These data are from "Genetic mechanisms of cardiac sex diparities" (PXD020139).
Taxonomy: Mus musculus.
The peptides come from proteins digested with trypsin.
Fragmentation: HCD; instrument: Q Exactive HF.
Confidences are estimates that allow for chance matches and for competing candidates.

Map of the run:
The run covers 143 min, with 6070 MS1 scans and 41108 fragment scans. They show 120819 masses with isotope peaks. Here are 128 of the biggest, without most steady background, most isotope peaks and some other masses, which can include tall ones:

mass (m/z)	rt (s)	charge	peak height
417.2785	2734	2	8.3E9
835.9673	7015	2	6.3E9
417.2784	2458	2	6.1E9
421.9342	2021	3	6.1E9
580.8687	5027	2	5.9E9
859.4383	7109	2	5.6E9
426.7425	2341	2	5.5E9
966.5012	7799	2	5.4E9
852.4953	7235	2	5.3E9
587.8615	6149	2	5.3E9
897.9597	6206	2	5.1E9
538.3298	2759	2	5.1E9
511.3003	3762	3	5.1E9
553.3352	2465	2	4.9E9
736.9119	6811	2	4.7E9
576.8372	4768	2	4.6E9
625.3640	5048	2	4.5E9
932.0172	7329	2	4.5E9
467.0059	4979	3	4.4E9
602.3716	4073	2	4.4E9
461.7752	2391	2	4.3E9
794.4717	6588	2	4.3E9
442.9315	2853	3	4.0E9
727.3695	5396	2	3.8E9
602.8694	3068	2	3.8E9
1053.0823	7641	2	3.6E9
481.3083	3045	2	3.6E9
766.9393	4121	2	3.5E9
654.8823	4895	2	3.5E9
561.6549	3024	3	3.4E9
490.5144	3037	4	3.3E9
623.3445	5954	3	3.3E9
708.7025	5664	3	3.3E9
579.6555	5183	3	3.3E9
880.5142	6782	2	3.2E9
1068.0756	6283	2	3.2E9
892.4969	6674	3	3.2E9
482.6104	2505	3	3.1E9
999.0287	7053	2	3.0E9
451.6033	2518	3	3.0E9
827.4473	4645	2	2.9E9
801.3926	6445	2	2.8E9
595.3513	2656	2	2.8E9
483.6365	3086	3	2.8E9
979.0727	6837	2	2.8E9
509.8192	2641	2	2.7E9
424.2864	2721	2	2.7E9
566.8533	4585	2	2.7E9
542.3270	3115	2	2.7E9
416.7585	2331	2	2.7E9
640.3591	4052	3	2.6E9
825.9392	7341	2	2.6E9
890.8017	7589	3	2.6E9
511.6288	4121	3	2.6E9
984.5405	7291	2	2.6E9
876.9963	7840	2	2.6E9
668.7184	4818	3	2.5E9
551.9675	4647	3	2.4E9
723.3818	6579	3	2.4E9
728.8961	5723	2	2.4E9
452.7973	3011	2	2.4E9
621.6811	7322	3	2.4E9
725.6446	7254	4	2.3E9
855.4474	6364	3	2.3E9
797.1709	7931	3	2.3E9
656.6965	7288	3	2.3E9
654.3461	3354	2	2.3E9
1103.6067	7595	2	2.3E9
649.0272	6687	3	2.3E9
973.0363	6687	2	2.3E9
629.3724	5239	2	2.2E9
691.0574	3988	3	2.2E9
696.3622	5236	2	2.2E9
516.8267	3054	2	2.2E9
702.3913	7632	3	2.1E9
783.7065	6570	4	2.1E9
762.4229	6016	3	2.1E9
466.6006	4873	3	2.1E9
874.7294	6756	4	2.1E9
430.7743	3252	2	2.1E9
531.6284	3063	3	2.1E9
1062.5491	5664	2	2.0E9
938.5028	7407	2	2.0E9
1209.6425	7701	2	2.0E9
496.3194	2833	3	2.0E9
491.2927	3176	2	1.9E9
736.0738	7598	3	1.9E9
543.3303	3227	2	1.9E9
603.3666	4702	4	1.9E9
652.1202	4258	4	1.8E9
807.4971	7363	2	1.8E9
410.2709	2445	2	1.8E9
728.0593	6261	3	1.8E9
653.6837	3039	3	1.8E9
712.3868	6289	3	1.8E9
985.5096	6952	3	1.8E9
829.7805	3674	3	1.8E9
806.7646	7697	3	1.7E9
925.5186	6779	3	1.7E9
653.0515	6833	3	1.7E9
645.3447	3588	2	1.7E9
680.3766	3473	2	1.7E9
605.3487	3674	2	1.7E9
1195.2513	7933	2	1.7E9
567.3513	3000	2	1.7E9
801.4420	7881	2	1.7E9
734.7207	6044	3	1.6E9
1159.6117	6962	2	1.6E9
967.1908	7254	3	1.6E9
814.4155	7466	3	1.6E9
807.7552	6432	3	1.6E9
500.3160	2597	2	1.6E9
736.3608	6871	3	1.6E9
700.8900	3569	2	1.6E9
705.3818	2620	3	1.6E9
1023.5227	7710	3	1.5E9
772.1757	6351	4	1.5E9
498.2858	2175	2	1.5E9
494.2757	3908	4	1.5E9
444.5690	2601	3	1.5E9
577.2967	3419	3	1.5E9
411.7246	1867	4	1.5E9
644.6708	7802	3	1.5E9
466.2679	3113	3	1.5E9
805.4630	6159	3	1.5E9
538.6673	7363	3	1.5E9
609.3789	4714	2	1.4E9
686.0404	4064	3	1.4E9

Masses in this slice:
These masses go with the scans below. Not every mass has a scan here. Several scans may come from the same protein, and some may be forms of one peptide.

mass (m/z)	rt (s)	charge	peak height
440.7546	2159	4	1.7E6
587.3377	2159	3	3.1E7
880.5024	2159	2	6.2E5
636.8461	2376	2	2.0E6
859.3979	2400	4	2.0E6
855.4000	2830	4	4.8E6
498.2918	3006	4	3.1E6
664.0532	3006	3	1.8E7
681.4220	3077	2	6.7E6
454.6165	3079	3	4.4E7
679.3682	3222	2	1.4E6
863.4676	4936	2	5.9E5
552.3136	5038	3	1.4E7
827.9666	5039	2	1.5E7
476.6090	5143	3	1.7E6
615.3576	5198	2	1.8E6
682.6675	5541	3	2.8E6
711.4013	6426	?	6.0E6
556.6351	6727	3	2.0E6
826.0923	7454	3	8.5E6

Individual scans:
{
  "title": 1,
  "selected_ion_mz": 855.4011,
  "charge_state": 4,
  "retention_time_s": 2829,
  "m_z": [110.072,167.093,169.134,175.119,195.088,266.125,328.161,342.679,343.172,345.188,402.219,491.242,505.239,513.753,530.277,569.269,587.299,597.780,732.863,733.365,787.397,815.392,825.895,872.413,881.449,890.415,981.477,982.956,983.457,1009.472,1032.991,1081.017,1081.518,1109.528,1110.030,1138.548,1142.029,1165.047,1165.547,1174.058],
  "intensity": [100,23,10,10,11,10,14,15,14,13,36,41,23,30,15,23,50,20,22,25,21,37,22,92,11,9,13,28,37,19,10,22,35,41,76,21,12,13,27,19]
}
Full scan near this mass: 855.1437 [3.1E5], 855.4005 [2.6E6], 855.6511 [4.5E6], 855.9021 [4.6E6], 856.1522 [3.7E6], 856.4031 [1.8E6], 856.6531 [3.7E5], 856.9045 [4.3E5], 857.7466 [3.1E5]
Fragment annotation: 175.12: y1 | 345.19: y3 | 402.22: b2 | 530.28: b3 | 587.30: b4 | 815.39: b6 | 872.41: b7 | 1009.47: b8 | 505.24: b8++ | 569.27: b9++ | 597.78: b10++ | 1165.55: b21++ | 328.16: y3-NH3 | 881.45: y9-CH4SO | 1138.55: y12-CH4SO | 787.40: a6 | 981.48: a8 | 167.09: int GH-CO | 195.09: int GH | 266.13: int HQ | 110.07: immonium H
Sequences that fit:
1. (tmt)-GDQGPMGHQGPVGQEGEP(ox)GRP(ox)GSP(ox)GLP(ox)GM(ox)P(ox)GR	20%
2. (tmt)-GDQGPMGHQGP(ox)VGQEGEP(ox)GRP(ox)GSP(ox)GLP(ox)GMP(ox)GR	10%
Too few site-determining ions to place the modification firmly.
From: Collagen alpha-2(IV) chain (Col4a2, P08122), if the peptide is right

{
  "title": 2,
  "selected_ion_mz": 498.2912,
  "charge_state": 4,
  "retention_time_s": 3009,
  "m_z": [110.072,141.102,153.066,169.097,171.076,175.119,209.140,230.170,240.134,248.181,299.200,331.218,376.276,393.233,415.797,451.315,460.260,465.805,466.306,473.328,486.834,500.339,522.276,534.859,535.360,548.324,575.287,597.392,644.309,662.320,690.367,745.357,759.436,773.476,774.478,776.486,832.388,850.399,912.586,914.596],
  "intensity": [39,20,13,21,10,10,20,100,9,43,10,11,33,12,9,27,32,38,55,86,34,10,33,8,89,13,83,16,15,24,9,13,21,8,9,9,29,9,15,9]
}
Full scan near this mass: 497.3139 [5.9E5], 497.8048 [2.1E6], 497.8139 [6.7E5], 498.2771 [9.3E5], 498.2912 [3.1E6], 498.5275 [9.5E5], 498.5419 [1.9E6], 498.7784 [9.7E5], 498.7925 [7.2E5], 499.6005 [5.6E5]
Fragment annotation: 376.28: y1 | 473.33: y2 | 415.80: y3++ | 451.32: y4++ | 486.83: y5++ | 535.36: y6++ | 331.22: b1 | 460.26: b2 | 575.29: b3 | 662.32: b4 | 850.40: b6 | 644.31: b4-H2O | 745.36: b5-H2O | 832.39: b6-H2O | 141.10: int AP-CO | 169.10: int AP | 240.13: int APA | 500.34: int AAK(tmt) | 597.39: int PAAK(tmt) | 230.17: whole tag
Sequences that fit:
1. (tmt)-TEN(deam)STSAPAAK(tmt)PK(tmt)	99%
From: Histone H1.0 (H1-0, P10922)

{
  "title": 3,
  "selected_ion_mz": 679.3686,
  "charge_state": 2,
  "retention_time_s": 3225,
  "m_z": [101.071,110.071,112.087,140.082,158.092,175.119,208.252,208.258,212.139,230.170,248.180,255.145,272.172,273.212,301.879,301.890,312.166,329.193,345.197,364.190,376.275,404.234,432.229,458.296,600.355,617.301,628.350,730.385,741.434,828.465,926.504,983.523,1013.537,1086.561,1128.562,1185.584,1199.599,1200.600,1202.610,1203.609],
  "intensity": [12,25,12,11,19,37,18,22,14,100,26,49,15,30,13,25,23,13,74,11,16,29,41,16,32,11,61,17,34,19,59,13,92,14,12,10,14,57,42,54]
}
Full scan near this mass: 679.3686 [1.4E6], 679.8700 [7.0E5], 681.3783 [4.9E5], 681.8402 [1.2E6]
Fragment annotation: 175.12: y1 | 272.17: y2 | 329.19: y3 | 617.30: y6 | 730.39: y7 | 926.50: y9 | 1013.54: y10 | 345.20: b1 | 432.23: b2 | 628.35: b4 | 741.43: b5 | 828.47: b6 | 1086.56: b9 | 158.09: y1-NH3 | 255.15: y2-NH3 | 312.17: y3-NH3 | 404.23: a2 | 600.36: a4 | 112.09: immonium R-NH3 | 230.17: whole tag
Sequences that fit:
1. (tmt)-DSPVLSNSGPR	99%
From: Endoplasmic reticulum transmembrane helix translocase (Atp13a1, Q9EPE9)

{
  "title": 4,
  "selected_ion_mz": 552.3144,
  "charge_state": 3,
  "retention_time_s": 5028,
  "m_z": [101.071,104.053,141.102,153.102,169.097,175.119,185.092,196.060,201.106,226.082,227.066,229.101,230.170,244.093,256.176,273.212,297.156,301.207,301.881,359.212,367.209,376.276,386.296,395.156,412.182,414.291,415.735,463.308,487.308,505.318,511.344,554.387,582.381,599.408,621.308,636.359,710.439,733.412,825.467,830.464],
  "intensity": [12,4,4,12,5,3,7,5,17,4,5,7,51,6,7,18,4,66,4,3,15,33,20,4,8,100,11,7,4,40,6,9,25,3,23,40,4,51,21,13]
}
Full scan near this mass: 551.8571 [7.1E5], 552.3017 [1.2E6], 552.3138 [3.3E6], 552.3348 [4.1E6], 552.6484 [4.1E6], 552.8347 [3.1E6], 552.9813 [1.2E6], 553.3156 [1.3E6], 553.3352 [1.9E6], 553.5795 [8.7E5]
Fragment annotation: 376.28: y1 | 505.32: y2 | 636.36: y3 | 733.41: y4 | 367.21: y4++ | 830.46: y5 | 415.74: y5++ | 301.21: b1 | 414.29: b2 | 511.34: b3 | 582.38: b4 | 710.44: b5 | 825.47: b6 | 487.31: y2-H2O | 273.21: a1 | 386.30: a2 | 554.39: a4 | 141.10: int PA-CO | 169.10: int PA | 201.11: int PM-CO | 229.10: int PM | 244.09: int QD | 297.16: int PAQ | 412.18: int PAQD | 101.07: immonium Q | 104.05: immonium M | 230.17: whole tag
Sequences that fit:
1. (tmt)-ALPAQDPPMEK(tmt)	99%
From: Heat shock protein beta-7 (Hspb7, P35385)

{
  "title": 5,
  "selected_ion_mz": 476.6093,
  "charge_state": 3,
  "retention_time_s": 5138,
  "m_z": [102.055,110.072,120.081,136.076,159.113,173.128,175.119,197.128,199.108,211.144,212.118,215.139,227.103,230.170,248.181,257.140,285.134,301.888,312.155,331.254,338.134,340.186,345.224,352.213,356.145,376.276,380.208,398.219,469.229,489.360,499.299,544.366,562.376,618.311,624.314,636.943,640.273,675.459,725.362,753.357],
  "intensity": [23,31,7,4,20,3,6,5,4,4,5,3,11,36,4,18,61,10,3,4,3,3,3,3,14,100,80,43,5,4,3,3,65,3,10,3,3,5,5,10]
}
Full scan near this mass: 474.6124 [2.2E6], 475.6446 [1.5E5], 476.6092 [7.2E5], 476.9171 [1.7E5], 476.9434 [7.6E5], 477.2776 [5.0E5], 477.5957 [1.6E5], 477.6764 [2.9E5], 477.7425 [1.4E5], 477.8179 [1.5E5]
Fragment annotation: 376.28: y1 | 562.38: y3 | 675.46: y4 | 285.13: b2 | 398.22: b3 | 624.31: b5 | 753.36: b6 | 544.37: y3-H2O | 380.21: b3-H2O | 257.14: a2 | 725.36: a6 | 199.11: int PE-CO | 211.14: int LP | 227.10: int PE | 338.13: int PEE-H2O | 340.19: int LPE | 356.15: int PEE | 469.23: int LPEE | 102.06: immonium E | 110.07: immonium H | 120.08: immonium F | 230.17: whole tag
Sequences that fit:
1. HFLPEEISVK(tmt)	99%
From: Heat shock protein beta-6 (Hspb6, Q5EBG6)

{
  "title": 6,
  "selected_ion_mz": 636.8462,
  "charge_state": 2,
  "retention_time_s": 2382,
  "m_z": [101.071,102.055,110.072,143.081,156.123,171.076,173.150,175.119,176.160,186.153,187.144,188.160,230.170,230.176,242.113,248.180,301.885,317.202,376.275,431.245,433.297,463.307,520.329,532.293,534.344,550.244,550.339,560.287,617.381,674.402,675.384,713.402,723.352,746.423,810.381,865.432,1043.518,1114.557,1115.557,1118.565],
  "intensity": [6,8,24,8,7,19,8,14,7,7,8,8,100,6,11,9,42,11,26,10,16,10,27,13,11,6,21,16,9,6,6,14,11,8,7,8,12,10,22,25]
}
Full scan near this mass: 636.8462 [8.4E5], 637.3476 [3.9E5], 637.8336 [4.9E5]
Fragment annotation: 376.28: y1 | 463.31: y2 | 550.34: y3 | 713.40: y4 | 317.20: b1 | 431.25: b2 | 560.29: b3 | 723.35: b4 | 810.38: b5 | 532.29: a3 | 102.06: immonium E | 230.17: whole tag
Sequences that fit:
1. (tmt)-SNEYSSK(tmt)	99%
From: Four and a half LIM domains protein 2 (Fhl2, O70433)

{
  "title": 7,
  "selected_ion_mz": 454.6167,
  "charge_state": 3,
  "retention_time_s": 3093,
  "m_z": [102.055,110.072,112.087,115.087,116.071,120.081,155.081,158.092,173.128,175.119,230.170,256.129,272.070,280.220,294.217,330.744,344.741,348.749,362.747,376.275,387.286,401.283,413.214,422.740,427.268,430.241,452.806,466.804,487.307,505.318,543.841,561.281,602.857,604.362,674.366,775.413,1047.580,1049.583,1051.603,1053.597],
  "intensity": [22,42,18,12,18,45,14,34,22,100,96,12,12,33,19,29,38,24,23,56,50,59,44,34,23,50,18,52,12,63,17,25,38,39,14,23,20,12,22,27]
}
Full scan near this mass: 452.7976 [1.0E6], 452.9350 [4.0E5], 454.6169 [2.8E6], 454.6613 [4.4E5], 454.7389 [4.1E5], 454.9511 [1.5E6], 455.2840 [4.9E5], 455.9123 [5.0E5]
Fragment annotation: 175.12: y1 | 430.24: y4 | 561.28: y5 | 674.37: y6 | 775.41: y7 | 294.22: b1++ | 344.74: b2++ | 401.28: b3++ | 466.80: b4++ | 543.84: b6++ | 158.09: y1-NH3 | 413.21: y4-NH3 | 256.13: int PGT | 112.09: immonium R-NH3 | 230.17: whole tag
Sequences that fit:
1. (tmt)-K(tmt)TIMPGTR	99%
From: Four and a half LIM domains protein 2 (Fhl2, O70433)

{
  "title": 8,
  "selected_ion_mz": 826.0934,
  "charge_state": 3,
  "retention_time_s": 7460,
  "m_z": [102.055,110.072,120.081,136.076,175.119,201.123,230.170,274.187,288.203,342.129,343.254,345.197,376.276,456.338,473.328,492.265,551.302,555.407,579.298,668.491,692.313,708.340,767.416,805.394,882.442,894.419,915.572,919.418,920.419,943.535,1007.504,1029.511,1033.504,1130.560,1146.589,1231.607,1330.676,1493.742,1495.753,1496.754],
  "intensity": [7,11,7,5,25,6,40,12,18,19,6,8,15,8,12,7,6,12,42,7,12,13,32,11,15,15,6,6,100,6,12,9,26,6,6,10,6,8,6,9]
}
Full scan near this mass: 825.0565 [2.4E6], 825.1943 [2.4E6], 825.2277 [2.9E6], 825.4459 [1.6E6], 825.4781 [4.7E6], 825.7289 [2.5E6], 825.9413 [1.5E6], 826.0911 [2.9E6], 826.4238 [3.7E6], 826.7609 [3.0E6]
Fragment annotation: 175.12: y1 | 274.19: y2 | 767.42: y6 | 882.44: y7 | 1029.51: y8 | 1130.56: y9 | 1231.61: y10 | 1330.68: y11 | 345.20: b1 | 492.27: b2 | 579.30: b3 | 805.39: b5 | 920.42: b6 | 1033.50: b7 | 1146.59: b8 | 551.30: a3 | 201.12: int VT | 342.13: int PED | 102.06: immonium E | 110.07: immonium H | 120.08: immonium F | 230.17: whole tag
Sequences that fit:
1. (tmt)-DFSPEDIIVTTFN(deam)NHIEVR	98%
From: Heat shock protein beta-7 (Hspb7, P35385)

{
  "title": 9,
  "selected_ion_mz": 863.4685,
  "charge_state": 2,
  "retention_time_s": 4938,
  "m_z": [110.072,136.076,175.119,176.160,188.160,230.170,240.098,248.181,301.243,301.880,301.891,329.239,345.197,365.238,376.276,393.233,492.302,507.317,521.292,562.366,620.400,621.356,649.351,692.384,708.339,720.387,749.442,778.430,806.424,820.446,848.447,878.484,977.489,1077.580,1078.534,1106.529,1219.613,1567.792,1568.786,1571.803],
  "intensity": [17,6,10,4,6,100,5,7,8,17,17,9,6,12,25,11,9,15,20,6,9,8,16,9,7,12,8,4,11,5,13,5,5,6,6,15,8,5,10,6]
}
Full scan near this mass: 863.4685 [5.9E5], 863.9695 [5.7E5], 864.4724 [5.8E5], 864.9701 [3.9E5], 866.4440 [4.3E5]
Fragment annotation: 376.28: y1 | 507.32: y2 | 620.40: y3 | 749.44: y4 | 878.48: y5 | 1077.58: y7 | 393.23: b1 | 521.29: b2 | 649.35: b3 | 720.39: b4 | 848.45: b5 | 977.49: b6 | 1106.53: b7 | 1219.61: b8 | 365.24: a1 | 621.36: a3 | 820.45: a5 | 1078.53: a7 | 136.08: immonium Y | 230.17: whole tag
Sequences that fit:
1. (tmt)-YQQAQEEIMK(tmt)	99%
From: Ankycorbin (Rai14, Q9EP71)

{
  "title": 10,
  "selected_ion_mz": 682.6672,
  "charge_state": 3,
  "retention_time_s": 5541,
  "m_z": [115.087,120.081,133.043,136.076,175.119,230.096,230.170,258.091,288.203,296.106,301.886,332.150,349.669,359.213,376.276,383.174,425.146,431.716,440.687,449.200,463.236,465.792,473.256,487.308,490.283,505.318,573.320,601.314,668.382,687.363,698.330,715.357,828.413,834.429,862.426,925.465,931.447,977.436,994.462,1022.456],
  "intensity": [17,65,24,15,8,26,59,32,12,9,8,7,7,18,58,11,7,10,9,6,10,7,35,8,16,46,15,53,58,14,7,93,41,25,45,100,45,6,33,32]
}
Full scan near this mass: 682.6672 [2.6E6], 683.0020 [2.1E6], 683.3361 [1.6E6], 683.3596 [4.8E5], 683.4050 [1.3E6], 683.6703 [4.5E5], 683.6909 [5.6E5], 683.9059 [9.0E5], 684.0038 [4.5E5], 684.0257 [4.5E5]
Fragment annotation: 376.28: y1 | 505.32: y2 | 668.38: y3 | 828.41: y4 | 925.47: y5 | 463.24: y5++ | 359.21: b1 | 473.26: b2 | 601.31: b3 | 715.36: b4 | 862.43: b5 | 1022.46: b6 | 487.31: y2-H2O | 698.33: b4-NH3 | 573.32: a3 | 687.36: a4 | 834.43: a5 | 994.46: a6 | 230.10: int PC(cam)-CO | 258.09: int PC(cam) | 120.08: immonium F | 133.04: immonium C(cam) | 136.08: immonium Y | 230.17: whole tag
Sequences that fit:
1. (tmt)-ENQNFC(cam)VPC(cam)YEK(tmt)	99%
From: Four and a half LIM domains protein 2 (Fhl2, O70433)

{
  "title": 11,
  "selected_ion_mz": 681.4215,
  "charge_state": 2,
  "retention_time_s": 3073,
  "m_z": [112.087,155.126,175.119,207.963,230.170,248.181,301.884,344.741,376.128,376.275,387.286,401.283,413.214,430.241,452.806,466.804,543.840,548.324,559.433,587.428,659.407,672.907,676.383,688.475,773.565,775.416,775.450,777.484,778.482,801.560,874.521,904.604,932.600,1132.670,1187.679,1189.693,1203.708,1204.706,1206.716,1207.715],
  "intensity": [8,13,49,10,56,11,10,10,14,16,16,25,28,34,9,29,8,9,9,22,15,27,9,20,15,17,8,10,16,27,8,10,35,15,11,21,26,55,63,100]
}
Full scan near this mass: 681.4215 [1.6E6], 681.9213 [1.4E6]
Same neutral mass as scan 7, at another charge and at about the same time. Shared peaks include scan 7's b4++, b6++, y1, y4 and y7.
Fragment annotation: 175.12: y1 | 430.24: y4 | 775.42: y7 | 587.43: b1 | 688.48: b2 | 801.56: b3 | 932.60: b4 | 466.80: b4++ | 543.84: b6++ | 413.21: y4-NH3 | 559.43: a1 | 773.57: a3 | 904.60: a4 | 672.91: precursor-NH3++ | 112.09: immonium R-NH3 | 230.17: whole tag
Sequences that fit:
1. (tmt)-K(tmt)TIMPGTR	99%
From: Four and a half LIM domains protein 2 (Fhl2, O70433)

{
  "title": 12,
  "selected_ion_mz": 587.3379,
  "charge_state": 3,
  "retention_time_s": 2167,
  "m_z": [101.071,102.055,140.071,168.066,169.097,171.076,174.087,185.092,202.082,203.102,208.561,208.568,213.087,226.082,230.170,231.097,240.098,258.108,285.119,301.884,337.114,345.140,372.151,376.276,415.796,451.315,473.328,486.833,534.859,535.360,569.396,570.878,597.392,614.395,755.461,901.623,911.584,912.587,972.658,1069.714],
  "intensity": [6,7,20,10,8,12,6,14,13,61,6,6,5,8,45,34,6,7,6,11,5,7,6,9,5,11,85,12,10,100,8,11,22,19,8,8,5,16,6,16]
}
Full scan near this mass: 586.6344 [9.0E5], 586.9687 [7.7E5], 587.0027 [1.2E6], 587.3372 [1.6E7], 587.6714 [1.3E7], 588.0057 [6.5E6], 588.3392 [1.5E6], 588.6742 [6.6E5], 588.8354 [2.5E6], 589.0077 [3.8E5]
Against scan 2, the neutral mass is about 230.14 Da lighter. Recurring here: that scan's y1, y2, y3++, y4++, y5++ and y6++. Moved by the same mass: scan 2's b3 to 345.14.
Fragment annotation: 376.28: y1 | 473.33: y2 | 415.80: y3++ | 901.62: y4 | 451.32: y4++ | 972.66: y5 | 486.83: y5++ | 1069.71: y6 | 535.36: y6++ | 570.88: y7++ | 614.40: y8++ | 231.10: b2 | 345.14: b3 | 213.09: b2-H2O | 203.10: a2 | 169.10: int AP | 174.09: int NS-CO | 202.08: int NS | 597.39: int PAAK(tmt) | 102.06: immonium E | 230.17: whole tag
Sequences that fit:
1. TENSTSAPAAK(tmt)PK(tmt)	99%
From: Histone H1.0 (H1-0, P10922)

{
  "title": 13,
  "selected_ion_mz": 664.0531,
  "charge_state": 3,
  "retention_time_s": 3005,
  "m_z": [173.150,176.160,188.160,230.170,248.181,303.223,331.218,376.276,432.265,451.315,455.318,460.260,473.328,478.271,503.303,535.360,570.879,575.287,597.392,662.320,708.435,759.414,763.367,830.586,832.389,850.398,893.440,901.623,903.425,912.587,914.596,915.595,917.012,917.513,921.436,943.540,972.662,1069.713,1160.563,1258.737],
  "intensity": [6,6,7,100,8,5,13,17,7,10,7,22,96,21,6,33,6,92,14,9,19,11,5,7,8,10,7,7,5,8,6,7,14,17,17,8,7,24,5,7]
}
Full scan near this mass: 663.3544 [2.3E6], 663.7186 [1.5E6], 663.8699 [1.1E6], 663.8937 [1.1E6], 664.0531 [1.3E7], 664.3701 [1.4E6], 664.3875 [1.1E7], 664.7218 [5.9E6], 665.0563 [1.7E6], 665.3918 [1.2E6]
Same neutral mass as scan 2, at another charge and at about the same time. Shared peaks include scan 2's b2, b3, b4, b6, y1, y2, y4++ and y6++.
Fragment annotation: 376.28: y1 | 473.33: y2 | 830.59: y3 | 901.62: y4 | 451.32: y4++ | 972.66: y5 | 1069.71: y6 | 535.36: y6++ | 570.88: y7++ | 708.44: y10++ | 331.22: b1 | 460.26: b2 | 575.29: b3 | 662.32: b4 | 763.37: b5 | 850.40: b6 | 921.44: b7 | 1160.56: b10 | 759.41: b11++ | 455.32: y2-H2O | 832.39: b6-H2O | 903.43: b7-H2O | 303.22: a1 | 432.27: a2 | 893.44: a7 | 597.39: int PAAK(tmt) | 230.17: whole tag
Sequences that fit:
1. (tmt)-TEN(deam)STSAPAAK(tmt)PK(tmt)	99%
From: Histone H1.0 (H1-0, P10922)

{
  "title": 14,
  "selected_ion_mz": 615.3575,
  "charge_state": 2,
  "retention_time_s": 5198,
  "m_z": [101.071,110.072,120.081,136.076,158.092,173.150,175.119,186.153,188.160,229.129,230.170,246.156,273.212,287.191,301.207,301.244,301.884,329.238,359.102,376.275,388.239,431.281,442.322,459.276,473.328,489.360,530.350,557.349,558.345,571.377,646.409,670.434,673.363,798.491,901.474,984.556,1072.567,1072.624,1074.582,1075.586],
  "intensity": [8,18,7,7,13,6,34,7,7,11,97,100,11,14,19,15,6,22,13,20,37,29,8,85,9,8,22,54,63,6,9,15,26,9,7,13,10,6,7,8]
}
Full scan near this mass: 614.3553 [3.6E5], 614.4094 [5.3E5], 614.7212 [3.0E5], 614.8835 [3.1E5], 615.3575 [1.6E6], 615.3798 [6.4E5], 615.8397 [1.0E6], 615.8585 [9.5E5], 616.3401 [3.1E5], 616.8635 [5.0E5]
Fragment annotation: 175.12: y1 | 246.16: y2 | 673.36: y6 | 901.47: y8 | 329.24: b1 | 442.32: b2 | 557.35: b3 | 670.43: b4 | 798.49: b5 | 984.56: b7 | 158.09: y1-NH3 | 229.13: y2-NH3 | 301.24: a1 | 101.07: immonium Q | 230.17: whole tag
Sequences that fit:
1. (tmt)-VLDLQADAR	99%
From: Endoplasmic reticulum transmembrane helix translocase (Atp13a1, Q9EPE9)

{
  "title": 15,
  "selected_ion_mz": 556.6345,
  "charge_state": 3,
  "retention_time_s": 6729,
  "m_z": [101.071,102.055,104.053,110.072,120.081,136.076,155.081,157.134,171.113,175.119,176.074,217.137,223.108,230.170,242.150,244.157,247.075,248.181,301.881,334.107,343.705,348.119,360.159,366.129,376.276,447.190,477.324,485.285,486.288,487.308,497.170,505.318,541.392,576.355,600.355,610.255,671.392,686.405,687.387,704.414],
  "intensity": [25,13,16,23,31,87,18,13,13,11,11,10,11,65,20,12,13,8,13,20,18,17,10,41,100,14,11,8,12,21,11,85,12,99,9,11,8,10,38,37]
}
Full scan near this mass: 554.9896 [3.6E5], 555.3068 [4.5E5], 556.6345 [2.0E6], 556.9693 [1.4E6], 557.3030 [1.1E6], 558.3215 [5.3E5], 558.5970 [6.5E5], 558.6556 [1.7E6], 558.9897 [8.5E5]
Fragment annotation: 376.28: y1 | 505.32: y2 | 576.36: y3 | 704.41: y4 | 366.13: b3 | 497.17: b4 | 610.26: b5 | 487.31: y2-H2O | 244.16: y2-H2O++ | 686.41: y4-H2O | 687.39: y4-NH3 | 343.71: y4-H2O++ | 348.12: b3-H2O | 223.11: a2 | 171.11: int VA | 242.15: int IQ | 247.08: int DM | 334.11: int SDM | 360.16: int DMI | 447.19: int SDMI | 101.07: immonium Q | 102.06: immonium E | 104.05: immonium M | 136.08: immonium Y | 230.17: whole tag
Sequences that fit:
1. YSDMIVAAIQAEK(tmt)	99%
From: Histone H1.0 (H1-0, P10922)

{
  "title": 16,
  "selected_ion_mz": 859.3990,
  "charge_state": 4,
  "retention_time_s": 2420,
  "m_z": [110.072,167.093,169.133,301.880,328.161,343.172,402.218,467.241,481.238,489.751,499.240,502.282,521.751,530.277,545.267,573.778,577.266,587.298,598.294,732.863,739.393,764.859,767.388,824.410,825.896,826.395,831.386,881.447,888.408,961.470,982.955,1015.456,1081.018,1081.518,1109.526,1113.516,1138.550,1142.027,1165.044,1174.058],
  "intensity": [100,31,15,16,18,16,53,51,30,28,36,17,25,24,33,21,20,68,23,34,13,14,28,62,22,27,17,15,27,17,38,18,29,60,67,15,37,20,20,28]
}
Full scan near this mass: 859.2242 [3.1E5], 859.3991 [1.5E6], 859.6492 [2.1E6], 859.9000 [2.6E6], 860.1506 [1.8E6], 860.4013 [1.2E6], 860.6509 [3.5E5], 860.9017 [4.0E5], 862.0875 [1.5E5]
Fragment annotation: 764.86: y15++ | 402.22: b2 | 530.28: b3 | 587.30: b4 | 831.39: b6 | 888.41: b7 | 577.27: b9++ | 328.16: y3-NH3 | 598.29: y6-CH4SO | 881.45: y9-CH4SO | 1015.46: y10-NH3 | 1138.55: y12-CH4SO | 732.86: y15-CH4SO++ | 502.28: a3 | 110.07: immonium H
Sequences that fit:
1. (tmt)-GDQGP(ox)MGHQGPVGQEGEP(ox)GRP(ox)GSP(ox)GLP(ox)GM(ox)P(ox)GR	20%
2. (tmt)-GDQGPM(ox)GHQGPVGQEGEP(ox)GRP(ox)GSP(ox)GLP(ox)GM(ox)P(ox)GR	20%
Too few site-determining ions to place the modification firmly.
From: Collagen alpha-2(IV) chain (Col4a2, P08122), if the peptide is right

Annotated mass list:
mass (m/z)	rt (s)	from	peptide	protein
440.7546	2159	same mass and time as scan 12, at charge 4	TENSTSAPAAK(tmt)PK(tmt)	H1-0
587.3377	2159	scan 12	TENSTSAPAAK(tmt)PK(tmt)	H1-0
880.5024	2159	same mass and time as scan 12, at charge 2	TENSTSAPAAK(tmt)PK(tmt)	H1-0
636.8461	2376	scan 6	(tmt)-SNEYSSK(tmt)	Fhl2
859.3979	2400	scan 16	(tmt)-GDQGP(ox)MGHQGPVGQEGEP(ox)GRP(ox)GSP(ox)GLP(ox)GM(ox)P(ox)GR (only a guess)	Col4a2, if the peptide is right
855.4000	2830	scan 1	(tmt)-GDQGPMGHQGPVGQEGEP(ox)GRP(ox)GSP(ox)GLP(ox)GM(ox)P(ox)GR (only a guess)	Col4a2, if the peptide is right
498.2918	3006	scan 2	(tmt)-TEN(deam)STSAPAAK(tmt)PK(tmt)	H1-0
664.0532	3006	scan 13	(tmt)-TEN(deam)STSAPAAK(tmt)PK(tmt)	H1-0
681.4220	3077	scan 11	(tmt)-K(tmt)TIMPGTR	Fhl2
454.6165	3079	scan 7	(tmt)-K(tmt)TIMPGTR	Fhl2
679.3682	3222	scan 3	(tmt)-DSPVLSNSGPR	Atp13a1
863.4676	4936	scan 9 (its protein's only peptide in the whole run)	(tmt)-YQQAQEEIMK(tmt)	Rai14 (rests on one peptide)
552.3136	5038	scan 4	(tmt)-ALPAQDPPMEK(tmt)	Hspb7
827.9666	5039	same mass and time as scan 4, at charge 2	(tmt)-ALPAQDPPMEK(tmt)	Hspb7
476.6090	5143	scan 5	HFLPEEISVK(tmt)	Hspb6
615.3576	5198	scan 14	(tmt)-VLDLQADAR	Atp13a1
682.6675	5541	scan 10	(tmt)-ENQNFC(cam)VPC(cam)YEK(tmt)	Fhl2
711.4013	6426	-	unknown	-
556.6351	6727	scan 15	YSDMIVAAIQAEK(tmt)	H1-0
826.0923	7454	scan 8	(tmt)-DFSPEDIIVTTFN(deam)NHIEVR	Hspb7

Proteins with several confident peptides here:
- Scans 2, 12, 13 and 15: 2 peptides of Histone H1.0 (H1-0, P10922). These scans cover residues 2-14 and 28-40 of its 194 residues.
- Scans 3 and 14: 2 peptides of Endoplasmic reticulum transmembrane helix translocase (Atp13a1, Q9EPE9). These scans cover residues 369-377 and 895-905 of its 1200 residues.
- Scans 4 and 8: 2 peptides of Heat shock protein beta-7 (Hspb7, P35385). These scans cover residues 32-42 and 89-107 of its 169 residues.
- Scans 6, 7, 10 and 11: 3 peptides of Four and a half LIM domains protein 2 (Fhl2, O70433). These scans cover residues 94-100, 106-113 and 145-156 of its 279 residues.